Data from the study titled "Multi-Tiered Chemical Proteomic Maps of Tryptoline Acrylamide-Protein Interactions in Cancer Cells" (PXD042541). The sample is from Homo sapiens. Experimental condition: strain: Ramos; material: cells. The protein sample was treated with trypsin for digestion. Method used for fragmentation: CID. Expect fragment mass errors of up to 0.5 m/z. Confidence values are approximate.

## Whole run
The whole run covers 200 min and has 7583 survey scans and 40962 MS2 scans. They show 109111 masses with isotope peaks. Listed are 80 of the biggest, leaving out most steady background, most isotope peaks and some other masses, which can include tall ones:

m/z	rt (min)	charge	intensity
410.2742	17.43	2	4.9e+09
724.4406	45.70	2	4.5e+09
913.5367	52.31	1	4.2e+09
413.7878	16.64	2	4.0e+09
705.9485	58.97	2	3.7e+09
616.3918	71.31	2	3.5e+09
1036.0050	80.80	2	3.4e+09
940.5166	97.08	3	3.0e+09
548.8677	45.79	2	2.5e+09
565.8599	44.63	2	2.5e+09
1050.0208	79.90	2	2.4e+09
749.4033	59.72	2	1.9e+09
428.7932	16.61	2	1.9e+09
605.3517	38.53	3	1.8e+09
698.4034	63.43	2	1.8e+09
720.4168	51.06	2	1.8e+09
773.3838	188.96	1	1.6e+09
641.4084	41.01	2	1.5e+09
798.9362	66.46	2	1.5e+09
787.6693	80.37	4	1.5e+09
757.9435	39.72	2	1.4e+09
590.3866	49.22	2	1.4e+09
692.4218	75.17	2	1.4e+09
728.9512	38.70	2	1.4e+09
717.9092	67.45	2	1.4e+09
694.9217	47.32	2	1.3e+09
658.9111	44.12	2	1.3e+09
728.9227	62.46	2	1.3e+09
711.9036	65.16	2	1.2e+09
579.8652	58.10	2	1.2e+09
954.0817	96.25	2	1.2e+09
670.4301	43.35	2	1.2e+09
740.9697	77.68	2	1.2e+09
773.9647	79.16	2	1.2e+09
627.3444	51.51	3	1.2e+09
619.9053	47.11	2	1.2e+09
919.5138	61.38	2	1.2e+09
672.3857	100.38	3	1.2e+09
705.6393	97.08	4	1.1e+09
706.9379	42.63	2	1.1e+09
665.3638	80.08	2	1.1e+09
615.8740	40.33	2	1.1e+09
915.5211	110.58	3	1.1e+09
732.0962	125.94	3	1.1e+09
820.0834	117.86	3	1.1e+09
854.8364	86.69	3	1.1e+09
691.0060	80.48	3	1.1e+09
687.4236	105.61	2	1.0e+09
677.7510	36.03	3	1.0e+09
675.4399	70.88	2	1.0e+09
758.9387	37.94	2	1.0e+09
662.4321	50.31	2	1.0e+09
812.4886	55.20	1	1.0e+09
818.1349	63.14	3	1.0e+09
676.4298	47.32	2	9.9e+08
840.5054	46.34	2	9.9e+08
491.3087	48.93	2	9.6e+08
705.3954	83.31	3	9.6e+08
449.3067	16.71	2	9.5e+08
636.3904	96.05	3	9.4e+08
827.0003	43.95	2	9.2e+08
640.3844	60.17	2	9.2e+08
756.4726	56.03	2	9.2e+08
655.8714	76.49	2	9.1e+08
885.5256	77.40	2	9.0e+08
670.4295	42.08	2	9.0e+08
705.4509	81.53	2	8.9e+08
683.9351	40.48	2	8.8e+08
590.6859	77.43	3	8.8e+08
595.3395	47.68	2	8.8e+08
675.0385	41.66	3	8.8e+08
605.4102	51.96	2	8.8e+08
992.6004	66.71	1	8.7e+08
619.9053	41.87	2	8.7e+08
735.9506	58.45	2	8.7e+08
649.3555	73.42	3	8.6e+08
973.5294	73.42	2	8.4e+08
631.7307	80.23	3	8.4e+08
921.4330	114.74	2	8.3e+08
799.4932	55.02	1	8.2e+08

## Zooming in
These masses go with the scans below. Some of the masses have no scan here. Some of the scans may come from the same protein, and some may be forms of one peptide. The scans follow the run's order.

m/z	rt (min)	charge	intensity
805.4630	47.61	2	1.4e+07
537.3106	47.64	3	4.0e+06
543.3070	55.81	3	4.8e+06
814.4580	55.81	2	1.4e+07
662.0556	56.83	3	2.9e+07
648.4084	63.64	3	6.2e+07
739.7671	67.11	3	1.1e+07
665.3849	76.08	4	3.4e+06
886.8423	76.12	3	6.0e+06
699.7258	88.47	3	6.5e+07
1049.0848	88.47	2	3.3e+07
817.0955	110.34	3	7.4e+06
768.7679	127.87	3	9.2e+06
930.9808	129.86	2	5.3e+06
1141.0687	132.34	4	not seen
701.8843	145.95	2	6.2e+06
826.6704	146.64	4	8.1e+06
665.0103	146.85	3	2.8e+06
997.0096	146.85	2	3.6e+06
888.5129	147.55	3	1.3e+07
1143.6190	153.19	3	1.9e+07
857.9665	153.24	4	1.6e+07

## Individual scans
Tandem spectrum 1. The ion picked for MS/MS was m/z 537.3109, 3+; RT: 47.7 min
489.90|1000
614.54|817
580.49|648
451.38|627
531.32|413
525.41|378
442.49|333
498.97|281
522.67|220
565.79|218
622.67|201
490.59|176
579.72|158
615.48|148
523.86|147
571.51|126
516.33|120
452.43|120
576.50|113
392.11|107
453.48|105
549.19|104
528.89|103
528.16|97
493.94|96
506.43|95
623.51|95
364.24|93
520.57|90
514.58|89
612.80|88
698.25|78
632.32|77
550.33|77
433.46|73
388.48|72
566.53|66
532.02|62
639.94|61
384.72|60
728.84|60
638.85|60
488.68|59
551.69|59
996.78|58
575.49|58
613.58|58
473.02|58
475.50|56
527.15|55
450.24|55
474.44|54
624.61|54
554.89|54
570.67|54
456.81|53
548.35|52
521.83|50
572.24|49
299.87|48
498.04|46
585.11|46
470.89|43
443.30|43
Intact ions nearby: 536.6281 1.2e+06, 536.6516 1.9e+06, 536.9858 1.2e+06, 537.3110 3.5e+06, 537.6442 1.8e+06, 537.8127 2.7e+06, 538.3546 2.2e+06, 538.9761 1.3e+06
Proposed peptide: (+304.21)-YNEATLYK(+304.21)
Match confidence: very strong
Peak assignments: y3++ at 364.24, b4++ at 392.11, b5++ at 442.49, y5++ at 450.24, y1 at 451.38, y1 isotope at 452.43, b6-H2O++ at 489.90, b6++ at 498.97, precursor-H2O+++ at 531.32, b7++ at 580.49, y2 at 614.54, y2 isotope at 615.48

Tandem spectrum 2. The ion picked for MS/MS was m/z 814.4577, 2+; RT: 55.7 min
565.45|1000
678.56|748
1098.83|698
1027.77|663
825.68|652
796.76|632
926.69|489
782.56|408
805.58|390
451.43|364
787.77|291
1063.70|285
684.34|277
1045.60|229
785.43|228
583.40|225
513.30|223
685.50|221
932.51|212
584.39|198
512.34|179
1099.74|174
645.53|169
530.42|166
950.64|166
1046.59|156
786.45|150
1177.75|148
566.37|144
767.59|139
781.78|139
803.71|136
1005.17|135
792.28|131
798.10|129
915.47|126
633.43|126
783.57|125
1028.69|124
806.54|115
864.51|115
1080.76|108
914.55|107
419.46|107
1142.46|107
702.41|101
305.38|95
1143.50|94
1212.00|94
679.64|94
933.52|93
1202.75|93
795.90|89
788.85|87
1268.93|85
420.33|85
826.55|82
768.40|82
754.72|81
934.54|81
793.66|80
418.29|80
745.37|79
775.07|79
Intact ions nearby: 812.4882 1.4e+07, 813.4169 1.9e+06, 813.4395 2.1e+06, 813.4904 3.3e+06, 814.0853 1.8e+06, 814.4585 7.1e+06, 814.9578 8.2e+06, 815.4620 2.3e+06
Proposed peptide: SGNTGIATTFINK(+304.21)
Match confidence: very strong
Peak assignments: y1 at 451.43, b6-H2O at 512.34, b6-NH3 at 513.30, b6 at 530.42, y2 at 565.45, y2 isotope at 566.37, b7-H2O at 583.40, y3 at 678.56, y3 isotope at 679.64, b8 at 702.41, b9-H2O at 785.43, b9-H2O isotope at 786.45, precursor-H2O++ at 805.58, y4 at 825.68, y4 isotope at 826.55, y5 at 926.69, b10-H2O at 932.51, b10-H2O isotope at 933.52, b10 at 950.64, y6 at 1027.77, y6 isotope at 1028.69, b11-H2O at 1045.60, b11-H2O isotope at 1046.59, b11 at 1063.70, y7-H2O at 1080.76, y7 at 1098.83, y7 isotope at 1099.74, b12 at 1177.75, y8 at 1212.00, y9 at 1268.93

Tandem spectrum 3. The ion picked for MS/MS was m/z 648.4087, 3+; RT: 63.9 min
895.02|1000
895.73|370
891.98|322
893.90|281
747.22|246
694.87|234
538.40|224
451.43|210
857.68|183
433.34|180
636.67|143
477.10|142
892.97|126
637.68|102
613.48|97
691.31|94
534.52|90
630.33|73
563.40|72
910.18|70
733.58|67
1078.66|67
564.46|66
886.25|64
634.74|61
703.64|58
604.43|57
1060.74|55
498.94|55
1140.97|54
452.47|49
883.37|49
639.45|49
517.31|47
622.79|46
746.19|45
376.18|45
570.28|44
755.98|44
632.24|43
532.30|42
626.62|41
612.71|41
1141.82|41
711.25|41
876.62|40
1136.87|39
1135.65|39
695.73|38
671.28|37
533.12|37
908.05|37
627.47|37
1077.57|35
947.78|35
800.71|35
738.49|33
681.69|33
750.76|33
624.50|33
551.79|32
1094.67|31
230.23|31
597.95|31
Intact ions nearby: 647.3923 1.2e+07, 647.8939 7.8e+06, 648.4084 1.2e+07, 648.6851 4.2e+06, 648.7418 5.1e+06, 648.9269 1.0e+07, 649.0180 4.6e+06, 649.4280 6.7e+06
Proposed peptide: (+304.21)-EELAEALK(+304.21)K(+304.21)
Match confidence: very strong
Peak assignments: y1-H2O at 433.34, y1 at 451.43, y1 isotope at 452.47, y4++ at 534.52, b2 at 563.40, y7++ at 691.31, b5 at 876.62, b7 at 1060.74

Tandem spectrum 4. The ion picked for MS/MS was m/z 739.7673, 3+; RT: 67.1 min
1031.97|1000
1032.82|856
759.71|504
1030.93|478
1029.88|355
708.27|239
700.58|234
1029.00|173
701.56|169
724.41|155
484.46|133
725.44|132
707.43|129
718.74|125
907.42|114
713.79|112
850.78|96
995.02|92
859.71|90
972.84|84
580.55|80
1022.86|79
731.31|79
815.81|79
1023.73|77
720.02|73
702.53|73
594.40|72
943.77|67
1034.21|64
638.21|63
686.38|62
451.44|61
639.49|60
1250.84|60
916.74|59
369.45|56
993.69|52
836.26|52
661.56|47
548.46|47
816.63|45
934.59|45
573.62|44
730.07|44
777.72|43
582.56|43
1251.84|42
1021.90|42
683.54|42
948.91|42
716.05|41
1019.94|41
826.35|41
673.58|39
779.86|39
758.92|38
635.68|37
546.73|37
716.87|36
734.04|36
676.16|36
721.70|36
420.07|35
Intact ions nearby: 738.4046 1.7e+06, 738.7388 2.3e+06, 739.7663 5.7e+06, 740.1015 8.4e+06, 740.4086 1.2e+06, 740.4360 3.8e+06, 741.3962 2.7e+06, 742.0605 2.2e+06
Proposed peptide: (+304.21)-K(+304.21)TEGYSGADISIIVR
Match confidence: very strong
Peak assignments: b3++ at 484.46, y6 at 700.58, b9++ at 759.71, y7 at 815.81, y7 isotope at 816.63, b11-H2O++ at 850.78, b11++ at 859.71, b12-H2O++ at 907.42, y9 at 943.77, b13++ at 972.84, y10 at 1030.93, y12 at 1250.84, y12 isotope at 1251.84

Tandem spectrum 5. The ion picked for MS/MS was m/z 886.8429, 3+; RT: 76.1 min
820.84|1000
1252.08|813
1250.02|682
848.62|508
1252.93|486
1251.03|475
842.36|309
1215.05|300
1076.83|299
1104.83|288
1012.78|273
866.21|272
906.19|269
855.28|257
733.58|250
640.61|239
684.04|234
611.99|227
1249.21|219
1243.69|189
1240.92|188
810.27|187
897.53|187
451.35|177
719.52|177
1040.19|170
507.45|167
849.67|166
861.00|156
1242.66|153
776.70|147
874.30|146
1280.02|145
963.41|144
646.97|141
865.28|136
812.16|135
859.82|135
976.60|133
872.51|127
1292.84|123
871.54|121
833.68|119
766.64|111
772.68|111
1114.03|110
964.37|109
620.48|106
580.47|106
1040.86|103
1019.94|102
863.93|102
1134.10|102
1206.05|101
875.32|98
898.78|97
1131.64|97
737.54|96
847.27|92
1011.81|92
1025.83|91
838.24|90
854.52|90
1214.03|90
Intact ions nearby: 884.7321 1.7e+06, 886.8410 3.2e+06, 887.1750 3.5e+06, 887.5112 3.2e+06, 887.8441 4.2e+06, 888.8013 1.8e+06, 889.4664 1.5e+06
Proposed peptide: (+304.21)-SDLIDQMNASGPIK(+304.21)EK(+304.21)
Match confidence: very strong
Peak assignments: y1 at 451.35, b2 at 507.45, y2 at 580.47, b3 at 620.48, b9++ at 646.97, b4 at 733.58, y9++ at 776.70, y10++ at 842.36, b5 at 848.62, b5 isotope at 849.67, y11++ at 906.19, b6 at 976.60, y3 at 1012.78, b14++ at 1040.19, y14++ at 1076.83, b15++ at 1104.83, y6 at 1280.02, b9 at 1292.84

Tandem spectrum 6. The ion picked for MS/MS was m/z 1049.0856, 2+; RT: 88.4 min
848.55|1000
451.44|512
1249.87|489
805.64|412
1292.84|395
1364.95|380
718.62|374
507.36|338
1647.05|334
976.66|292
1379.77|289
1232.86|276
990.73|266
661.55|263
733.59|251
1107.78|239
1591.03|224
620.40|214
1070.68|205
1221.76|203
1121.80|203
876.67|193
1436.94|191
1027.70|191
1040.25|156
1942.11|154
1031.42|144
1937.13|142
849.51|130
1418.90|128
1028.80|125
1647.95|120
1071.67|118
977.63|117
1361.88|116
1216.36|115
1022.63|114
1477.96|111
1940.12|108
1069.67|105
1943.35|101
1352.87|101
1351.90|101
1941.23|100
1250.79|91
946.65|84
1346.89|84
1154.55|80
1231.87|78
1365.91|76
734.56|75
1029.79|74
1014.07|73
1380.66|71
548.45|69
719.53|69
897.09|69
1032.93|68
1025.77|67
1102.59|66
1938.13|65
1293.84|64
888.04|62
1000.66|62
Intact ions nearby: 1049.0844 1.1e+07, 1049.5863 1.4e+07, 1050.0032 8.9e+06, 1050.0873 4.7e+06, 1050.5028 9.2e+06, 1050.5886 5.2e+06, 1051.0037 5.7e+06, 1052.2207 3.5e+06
Against scan 5, the neutral mass is about 561.35 Da lighter. Shared peaks include scan 5's b2, b3, b4, b5, b6, b9 and y1. Shifted by that mass: scan 5's y6 to 718.62 (y4 here).
Proposed peptide: (+304.21)-SDLIDQMNASGPIK(+304.21)
Match confidence: very strong
Peak assignments: y1 at 451.44, b2 at 507.36, b3 at 620.40, y3 at 661.55, y4 at 718.62, y4 isotope at 719.53, b4 at 733.59, b4 isotope at 734.56, y5 at 805.64, b5 at 848.55, b5 isotope at 849.51, y6 at 876.67, b6 at 976.66, b6 isotope at 977.63, y7 at 990.73, precursor-H2O++ at 1040.25, b7 at 1107.78, y8 at 1121.80, b8 at 1221.76, y9-H2O at 1231.87, y9-NH3 at 1232.86, y9 at 1249.87, y9 isotope at 1250.79, b9 at 1292.84, b9 isotope at 1293.84, y10-H2O at 1346.89, b10-H2O at 1361.88, y10 at 1364.95, y10 isotope at 1365.91, b10 at 1379.77, b10 isotope at 1380.66, b11-H2O at 1418.90, b11 at 1436.94, y11 at 1477.96, y12 at 1591.03, b13 at 1647.05, b13 isotope at 1647.95

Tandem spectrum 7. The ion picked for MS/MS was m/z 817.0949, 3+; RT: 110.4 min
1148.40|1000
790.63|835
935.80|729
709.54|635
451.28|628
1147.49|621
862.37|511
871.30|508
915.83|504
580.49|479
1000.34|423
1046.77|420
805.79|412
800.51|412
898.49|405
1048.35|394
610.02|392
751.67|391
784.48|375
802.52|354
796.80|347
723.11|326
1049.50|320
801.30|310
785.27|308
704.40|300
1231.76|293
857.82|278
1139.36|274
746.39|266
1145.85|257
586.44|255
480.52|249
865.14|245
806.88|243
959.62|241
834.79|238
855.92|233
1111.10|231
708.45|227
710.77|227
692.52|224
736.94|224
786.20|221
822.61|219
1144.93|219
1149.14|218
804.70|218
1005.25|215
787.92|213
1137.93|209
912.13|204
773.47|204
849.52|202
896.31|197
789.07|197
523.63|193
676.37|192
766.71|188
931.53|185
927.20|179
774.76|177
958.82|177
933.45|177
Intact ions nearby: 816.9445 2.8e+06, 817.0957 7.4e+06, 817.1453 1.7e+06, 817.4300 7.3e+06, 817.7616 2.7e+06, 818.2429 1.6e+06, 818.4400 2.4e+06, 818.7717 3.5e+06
Proposed peptide: (+304.21)-SEVMFFADATSHLEEK(+304.21)
Match confidence: very strong
Peak assignments: y1 at 451.28, y5++ at 480.52, y2 at 580.49, y8++ at 610.02, y3-NH3 at 692.52, y3 at 709.54, b4 at 751.67, y4 at 822.61, b13++ at 871.30, b5 at 898.49, y13++ at 915.83, b14++ at 935.80, y5 at 959.62, b15++ at 1000.34, y6 at 1046.77, y7 at 1147.49, b8 at 1231.76

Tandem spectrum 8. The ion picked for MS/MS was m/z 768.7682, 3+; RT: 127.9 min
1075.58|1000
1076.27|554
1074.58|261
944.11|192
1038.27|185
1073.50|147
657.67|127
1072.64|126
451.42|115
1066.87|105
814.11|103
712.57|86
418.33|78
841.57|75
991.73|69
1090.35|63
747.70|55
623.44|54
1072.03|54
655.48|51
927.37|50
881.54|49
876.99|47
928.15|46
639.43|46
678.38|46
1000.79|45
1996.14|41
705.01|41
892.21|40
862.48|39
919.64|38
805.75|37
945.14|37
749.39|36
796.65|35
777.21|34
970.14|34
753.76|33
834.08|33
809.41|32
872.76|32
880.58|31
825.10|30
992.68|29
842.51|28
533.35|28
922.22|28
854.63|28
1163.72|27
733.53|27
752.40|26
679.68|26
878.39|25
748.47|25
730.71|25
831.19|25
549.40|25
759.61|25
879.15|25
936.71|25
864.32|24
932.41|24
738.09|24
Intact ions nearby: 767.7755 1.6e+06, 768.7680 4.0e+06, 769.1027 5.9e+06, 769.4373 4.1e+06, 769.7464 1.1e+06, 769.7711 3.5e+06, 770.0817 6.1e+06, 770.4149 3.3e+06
Proposed peptide: (+304.21)-IMEAIELYREETAK(+304.21)
Match confidence: very strong
Peak assignments: b1 at 418.33, y1 at 451.42, b2 at 549.40, y3 at 623.44, y8++ at 657.67, b3 at 678.38, b9++ at 712.57, b4 at 749.39, y4 at 752.40, b10++ at 777.21, y11++ at 814.11, b11++ at 841.57, b5 at 862.48, y5 at 881.54, b12++ at 892.21, y13++ at 944.11, b6 at 991.73, b6 isotope at 992.68

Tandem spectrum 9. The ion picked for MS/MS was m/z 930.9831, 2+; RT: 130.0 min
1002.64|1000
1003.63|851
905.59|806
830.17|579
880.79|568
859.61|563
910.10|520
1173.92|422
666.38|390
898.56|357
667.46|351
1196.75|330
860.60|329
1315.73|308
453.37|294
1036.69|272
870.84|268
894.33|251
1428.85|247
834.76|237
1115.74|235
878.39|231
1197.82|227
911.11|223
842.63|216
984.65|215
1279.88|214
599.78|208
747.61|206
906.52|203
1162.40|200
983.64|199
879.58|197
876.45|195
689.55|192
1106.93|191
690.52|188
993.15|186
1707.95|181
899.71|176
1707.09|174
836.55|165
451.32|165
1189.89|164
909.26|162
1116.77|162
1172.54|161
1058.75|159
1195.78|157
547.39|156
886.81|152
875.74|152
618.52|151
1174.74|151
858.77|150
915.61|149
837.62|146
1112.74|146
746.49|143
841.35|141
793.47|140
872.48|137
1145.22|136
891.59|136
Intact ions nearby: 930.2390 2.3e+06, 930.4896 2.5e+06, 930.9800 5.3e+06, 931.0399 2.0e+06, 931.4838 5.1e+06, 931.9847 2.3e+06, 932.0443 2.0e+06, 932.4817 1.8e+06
Proposed peptide: (+304.21)-EIAAFFPDFSEQR
Match confidence: strong
Peak assignments: b2 at 547.39, b3 at 618.52, y5 at 666.38, b4 at 689.55, b5 at 836.55, y7 at 878.39, b6 at 983.64, y9 at 1172.54, b8 at 1195.78

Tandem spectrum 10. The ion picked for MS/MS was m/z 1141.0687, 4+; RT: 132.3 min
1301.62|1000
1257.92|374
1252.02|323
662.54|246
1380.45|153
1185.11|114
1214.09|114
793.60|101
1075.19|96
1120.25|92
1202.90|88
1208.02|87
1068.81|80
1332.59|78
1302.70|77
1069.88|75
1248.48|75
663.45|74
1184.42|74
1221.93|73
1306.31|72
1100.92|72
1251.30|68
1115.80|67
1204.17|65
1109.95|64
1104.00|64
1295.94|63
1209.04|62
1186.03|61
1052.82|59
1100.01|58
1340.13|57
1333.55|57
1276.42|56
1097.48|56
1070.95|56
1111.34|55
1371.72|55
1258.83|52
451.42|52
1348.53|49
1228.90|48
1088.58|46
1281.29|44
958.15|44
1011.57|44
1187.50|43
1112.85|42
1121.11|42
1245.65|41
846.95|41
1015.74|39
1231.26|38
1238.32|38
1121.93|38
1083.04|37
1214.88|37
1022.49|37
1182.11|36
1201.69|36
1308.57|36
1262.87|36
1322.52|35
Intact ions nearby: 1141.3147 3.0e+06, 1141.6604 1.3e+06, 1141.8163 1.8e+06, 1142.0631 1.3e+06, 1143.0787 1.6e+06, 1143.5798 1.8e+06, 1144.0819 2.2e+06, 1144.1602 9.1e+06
Proposed peptide: not identified

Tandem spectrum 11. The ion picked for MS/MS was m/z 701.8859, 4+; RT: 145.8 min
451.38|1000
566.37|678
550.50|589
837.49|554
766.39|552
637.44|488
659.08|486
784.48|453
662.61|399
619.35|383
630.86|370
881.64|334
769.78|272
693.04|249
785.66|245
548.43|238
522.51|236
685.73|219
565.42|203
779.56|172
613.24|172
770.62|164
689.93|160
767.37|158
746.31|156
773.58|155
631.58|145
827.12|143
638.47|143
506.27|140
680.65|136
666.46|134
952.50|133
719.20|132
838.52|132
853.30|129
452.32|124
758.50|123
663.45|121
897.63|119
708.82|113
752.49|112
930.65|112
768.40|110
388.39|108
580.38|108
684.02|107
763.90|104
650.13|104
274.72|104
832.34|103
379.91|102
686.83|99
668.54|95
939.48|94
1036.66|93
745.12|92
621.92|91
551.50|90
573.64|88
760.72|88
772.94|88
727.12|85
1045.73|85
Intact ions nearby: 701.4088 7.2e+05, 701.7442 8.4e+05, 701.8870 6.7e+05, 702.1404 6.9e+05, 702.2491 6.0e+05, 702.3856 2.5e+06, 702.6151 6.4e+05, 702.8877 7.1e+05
Proposed peptide: (+304.21)-QILVGDIGDTVEDPYTSFVK(+304.21)
Match confidence: strong
Peak assignments: y1 at 451.38, y1 isotope at 452.32, y2 at 550.50, y2 isotope at 551.50, y8++ at 630.86, b10++ at 659.08, y10++ at 745.12, b4 at 758.50, b12++ at 772.94, y4 at 784.48, y4 isotope at 785.66, y12++ at 853.30, y13++ at 881.64, b6 at 930.65

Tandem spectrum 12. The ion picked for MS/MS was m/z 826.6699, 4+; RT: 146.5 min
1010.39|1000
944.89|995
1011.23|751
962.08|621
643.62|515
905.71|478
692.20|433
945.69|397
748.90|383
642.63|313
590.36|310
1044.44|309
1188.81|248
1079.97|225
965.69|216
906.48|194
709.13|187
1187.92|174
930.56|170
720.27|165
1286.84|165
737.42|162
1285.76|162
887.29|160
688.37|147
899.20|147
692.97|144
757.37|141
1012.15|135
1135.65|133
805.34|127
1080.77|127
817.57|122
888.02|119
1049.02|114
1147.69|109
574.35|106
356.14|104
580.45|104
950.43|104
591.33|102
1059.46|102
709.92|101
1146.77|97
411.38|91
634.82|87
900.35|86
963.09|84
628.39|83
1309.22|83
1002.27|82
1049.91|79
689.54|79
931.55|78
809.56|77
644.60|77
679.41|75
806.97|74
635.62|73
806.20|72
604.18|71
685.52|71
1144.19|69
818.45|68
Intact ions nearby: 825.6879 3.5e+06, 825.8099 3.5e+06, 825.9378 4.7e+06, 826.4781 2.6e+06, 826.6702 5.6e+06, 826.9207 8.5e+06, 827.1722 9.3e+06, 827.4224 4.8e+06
Proposed peptide: (+304.21)-GLDFPAIQHVINYDMPEEIENYVHR
Match confidence: very strong
Peak assignments: y3 at 411.38, y4 at 574.35, b3 at 590.36, b3 isotope at 591.33, b9++ at 642.63, y10++ at 643.62, y5 at 688.37, y5 isotope at 689.54, b10++ at 692.20, y11++ at 709.13, y17+++ at 720.27, b4 at 737.42, b11++ at 748.90, y6 at 817.57, y6 isotope at 818.45, b13++ at 887.29, y7 at 930.56, y7 isotope at 931.55, b14++ at 944.89, b15++ at 1010.39, y8 at 1059.46, y17++ at 1079.97, b8 at 1146.77, b18++ at 1187.92, y9 at 1188.81, y10 at 1285.76

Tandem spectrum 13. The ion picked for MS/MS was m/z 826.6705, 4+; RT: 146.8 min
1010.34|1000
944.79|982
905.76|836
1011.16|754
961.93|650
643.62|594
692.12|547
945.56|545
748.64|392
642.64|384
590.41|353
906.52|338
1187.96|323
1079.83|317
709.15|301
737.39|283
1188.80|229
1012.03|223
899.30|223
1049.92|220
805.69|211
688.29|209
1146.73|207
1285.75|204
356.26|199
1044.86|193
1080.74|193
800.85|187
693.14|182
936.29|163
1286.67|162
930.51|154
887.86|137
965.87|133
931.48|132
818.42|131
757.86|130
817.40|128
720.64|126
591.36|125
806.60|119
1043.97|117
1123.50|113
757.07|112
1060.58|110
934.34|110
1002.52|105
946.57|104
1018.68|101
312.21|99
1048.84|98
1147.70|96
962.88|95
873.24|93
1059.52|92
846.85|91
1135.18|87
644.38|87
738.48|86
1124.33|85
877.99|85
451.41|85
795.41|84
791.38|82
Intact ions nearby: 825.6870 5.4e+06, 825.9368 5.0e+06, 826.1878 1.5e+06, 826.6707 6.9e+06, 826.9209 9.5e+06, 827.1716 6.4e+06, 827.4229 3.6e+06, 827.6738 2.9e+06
The same precursor as scan 12 and at about the same time. Recurring here: that scan's y5, y6, y7, y8, y10, y10++, y11++ and y17++.
Proposed peptide: (+304.21)-GLDFPAIQHVINYDMPEEIENYVHR
Match confidence: very strong
Peak assignments: y2 at 312.21, b3 at 590.41, b3 isotope at 591.36, b9++ at 642.64, y10++ at 643.62, y5 at 688.29, b10++ at 692.12, y11++ at 709.15, b4 at 737.39, b4 isotope at 738.48, b11++ at 748.64, b12++ at 805.69, y6 at 817.40, y7 at 930.51, b14++ at 944.79, y15++ at 961.93, b15++ at 1010.34, b7 at 1018.68, y8 at 1059.52, y17++ at 1079.83, b17++ at 1123.50, b8 at 1146.73, b8 isotope at 1147.70, b18++ at 1187.96, y10 at 1285.75, y10 isotope at 1286.67

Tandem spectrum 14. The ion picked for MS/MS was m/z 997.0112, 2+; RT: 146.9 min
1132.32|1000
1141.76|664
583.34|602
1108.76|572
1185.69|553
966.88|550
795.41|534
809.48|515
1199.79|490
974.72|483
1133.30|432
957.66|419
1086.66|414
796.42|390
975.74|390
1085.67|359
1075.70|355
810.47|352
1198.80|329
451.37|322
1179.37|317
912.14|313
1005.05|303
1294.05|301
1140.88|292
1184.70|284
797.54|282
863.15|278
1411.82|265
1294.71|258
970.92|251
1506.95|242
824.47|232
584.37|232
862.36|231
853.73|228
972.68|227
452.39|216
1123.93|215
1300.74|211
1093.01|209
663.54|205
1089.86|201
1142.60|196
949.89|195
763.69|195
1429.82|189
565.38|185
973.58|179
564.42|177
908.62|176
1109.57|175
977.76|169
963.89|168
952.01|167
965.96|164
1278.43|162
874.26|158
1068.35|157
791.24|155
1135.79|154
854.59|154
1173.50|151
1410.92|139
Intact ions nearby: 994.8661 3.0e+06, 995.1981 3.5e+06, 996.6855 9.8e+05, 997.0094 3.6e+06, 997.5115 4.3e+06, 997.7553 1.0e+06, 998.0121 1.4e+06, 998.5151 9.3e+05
Proposed peptide: (+304.21)-FIEDYLLPDTC(+57.02)FR
Match confidence: very strong
Peak assignments: b1 at 452.39, b2 at 565.38, y4 at 583.34, y4 isotope at 584.37, y6 at 795.41, b4 at 809.48, y7 at 908.62, b5 at 972.68, b5 isotope at 973.58, b6 at 1085.67, y9 at 1184.70, b7 at 1198.80, b9 at 1410.92

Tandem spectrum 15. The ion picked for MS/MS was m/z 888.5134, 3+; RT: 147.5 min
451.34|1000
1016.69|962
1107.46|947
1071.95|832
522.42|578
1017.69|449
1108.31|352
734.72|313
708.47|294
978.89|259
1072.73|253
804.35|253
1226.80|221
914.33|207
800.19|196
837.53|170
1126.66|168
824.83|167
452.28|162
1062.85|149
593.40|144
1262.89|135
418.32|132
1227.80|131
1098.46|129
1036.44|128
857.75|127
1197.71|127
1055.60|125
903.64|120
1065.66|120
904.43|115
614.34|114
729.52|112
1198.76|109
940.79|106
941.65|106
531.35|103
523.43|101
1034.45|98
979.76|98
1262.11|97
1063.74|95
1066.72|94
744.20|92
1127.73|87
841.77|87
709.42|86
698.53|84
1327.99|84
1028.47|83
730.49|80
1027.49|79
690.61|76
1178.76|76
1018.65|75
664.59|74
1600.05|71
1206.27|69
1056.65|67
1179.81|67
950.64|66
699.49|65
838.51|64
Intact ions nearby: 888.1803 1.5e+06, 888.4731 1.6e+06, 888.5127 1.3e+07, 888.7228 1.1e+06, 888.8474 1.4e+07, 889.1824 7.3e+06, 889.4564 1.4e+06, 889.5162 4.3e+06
Proposed peptide: (+304.21)-ILNNSGLPITSAIDLEDAAK(+304.21)
Match confidence: very strong
Peak assignments: b1 at 418.32, y1 at 451.34, y1 isotope at 452.28, y2 at 522.42, y2 isotope at 523.43, b2 at 531.35, y3 at 593.40, b10++ at 664.59, y4 at 708.47, y4 isotope at 709.42, b12-H2O++ at 734.72, b13++ at 800.19, y13++ at 824.83, y5 at 837.53, y5 isotope at 838.51, b14++ at 857.75, b6 at 903.64, b15++ at 914.33, y6 at 950.64, b16++ at 978.89, b7 at 1016.69, b7 isotope at 1017.69, b17++ at 1036.44, b18-H2O++ at 1062.85, y7 at 1065.66, y7 isotope at 1066.72, b18++ at 1071.95, b19++ at 1107.46, y8 at 1178.76, y8 isotope at 1179.81, b9 at 1226.80, b9 isotope at 1227.80

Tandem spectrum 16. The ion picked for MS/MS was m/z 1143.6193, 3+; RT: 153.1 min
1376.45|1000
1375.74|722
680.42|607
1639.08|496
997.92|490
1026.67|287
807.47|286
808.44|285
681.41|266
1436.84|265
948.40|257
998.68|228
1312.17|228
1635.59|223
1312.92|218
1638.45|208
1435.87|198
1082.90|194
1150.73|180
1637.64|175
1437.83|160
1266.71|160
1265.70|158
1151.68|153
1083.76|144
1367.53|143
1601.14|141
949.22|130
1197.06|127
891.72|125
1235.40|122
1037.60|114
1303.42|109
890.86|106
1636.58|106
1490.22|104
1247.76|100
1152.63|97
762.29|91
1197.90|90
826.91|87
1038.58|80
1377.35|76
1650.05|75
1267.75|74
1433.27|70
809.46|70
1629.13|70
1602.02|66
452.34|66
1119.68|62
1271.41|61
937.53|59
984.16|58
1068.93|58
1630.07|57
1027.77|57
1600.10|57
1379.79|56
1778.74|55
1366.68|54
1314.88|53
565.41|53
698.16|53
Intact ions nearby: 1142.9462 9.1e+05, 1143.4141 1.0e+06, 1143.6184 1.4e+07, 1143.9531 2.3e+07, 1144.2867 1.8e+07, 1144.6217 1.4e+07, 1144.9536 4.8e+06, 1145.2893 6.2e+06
Proposed peptide: (+304.21)-FIDPLAK(+304.21)EEENVGIDITEPLYMQR
Match confidence: very strong
Peak assignments: b1 at 452.34, b2 at 565.41, b3 at 680.42, b3 isotope at 681.41, b8++ at 762.29, y6 at 807.47, b11++ at 948.40, b12++ at 997.92, y8 at 1037.60, y8 isotope at 1038.58, b14++ at 1082.90, y9 at 1150.73, y9 isotope at 1151.68, b16++ at 1197.06, y10 at 1265.70, b18++ at 1312.17, y12 at 1435.87

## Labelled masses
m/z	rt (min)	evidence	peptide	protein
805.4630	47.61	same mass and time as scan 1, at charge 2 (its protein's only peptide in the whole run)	(+304.21)-YNEATLYK(+304.21)	ANKZF1 (rests on one peptide)
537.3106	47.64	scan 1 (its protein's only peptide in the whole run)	(+304.21)-YNEATLYK(+304.21)	ANKZF1 (rests on one peptide)
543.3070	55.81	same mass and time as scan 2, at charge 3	SGNTGIATTFINK(+304.21)	DDX41
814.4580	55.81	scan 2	SGNTGIATTFINK(+304.21)	DDX41
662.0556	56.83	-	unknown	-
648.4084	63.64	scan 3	(+304.21)-EELAEALK(+304.21)K(+304.21)	MCM4
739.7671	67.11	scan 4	(+304.21)-K(+304.21)TEGYSGADISIIVR	VPS4A
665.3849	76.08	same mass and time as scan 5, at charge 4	(+304.21)-SDLIDQMNASGPIK(+304.21)EK(+304.21)	HELLS
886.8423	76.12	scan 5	(+304.21)-SDLIDQMNASGPIK(+304.21)EK(+304.21)	HELLS
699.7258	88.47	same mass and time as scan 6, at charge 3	(+304.21)-SDLIDQMNASGPIK(+304.21)	HELLS
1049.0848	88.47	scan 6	(+304.21)-SDLIDQMNASGPIK(+304.21)	HELLS
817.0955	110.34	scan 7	(+304.21)-SEVMFFADATSHLEEK(+304.21)	WDR3
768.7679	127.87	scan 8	(+304.21)-IMEAIELYREETAK(+304.21)	WDR3
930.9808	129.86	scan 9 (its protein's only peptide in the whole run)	(+304.21)-EIAAFFPDFSEQR	NME6 (rests on one peptide)
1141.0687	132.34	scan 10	unknown	-
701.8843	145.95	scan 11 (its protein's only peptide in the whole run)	(+304.21)-QILVGDIGDTVEDPYTSFVK(+304.21)	CFL2 (rests on one peptide)
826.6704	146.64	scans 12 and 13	(+304.21)-GLDFPAIQHVINYDMPEEIENYVHR	DDX41
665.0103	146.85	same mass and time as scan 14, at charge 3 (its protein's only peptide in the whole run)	(+304.21)-FIEDYLLPDTC(+57.02)FR	OAS1 (rests on one peptide)
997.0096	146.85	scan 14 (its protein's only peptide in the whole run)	(+304.21)-FIEDYLLPDTC(+57.02)FR	OAS1 (rests on one peptide)
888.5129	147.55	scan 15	(+304.21)-ILNNSGLPITSAIDLEDAAK(+304.21)	SUCLG2
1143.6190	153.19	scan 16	(+304.21)-FIDPLAK(+304.21)EEENVGIDITEPLYMQR	MCM4
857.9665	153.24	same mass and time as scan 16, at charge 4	(+304.21)-FIDPLAK(+304.21)EEENVGIDITEPLYMQR	MCM4

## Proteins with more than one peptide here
- Scans 2, 12 and 13: 2 peptides of Probable ATP-dependent RNA helicase DDX41 (DDX41, Q9UJV9). These scans cover residues 495-519 and 526-538 of its 622 residues.
- Scans 3 and 16: 2 peptides of DNA replication licensing factor MCM4 (MCM4, P33991). These scans cover residues 173-196 and 799-807 of its 863 residues.
- Scans 5 and 6: 2 peptides of Lymphoid-specific helicase (HELLS, Q9NRZ9). These scans cover residues 804-819 of its 838 residues.
- Scans 7 and 8: 2 peptides of WD repeat-containing protein 3 (WDR3, Q9UNX4). These scans cover residues 760-773 and 913-928 of its 943 residues.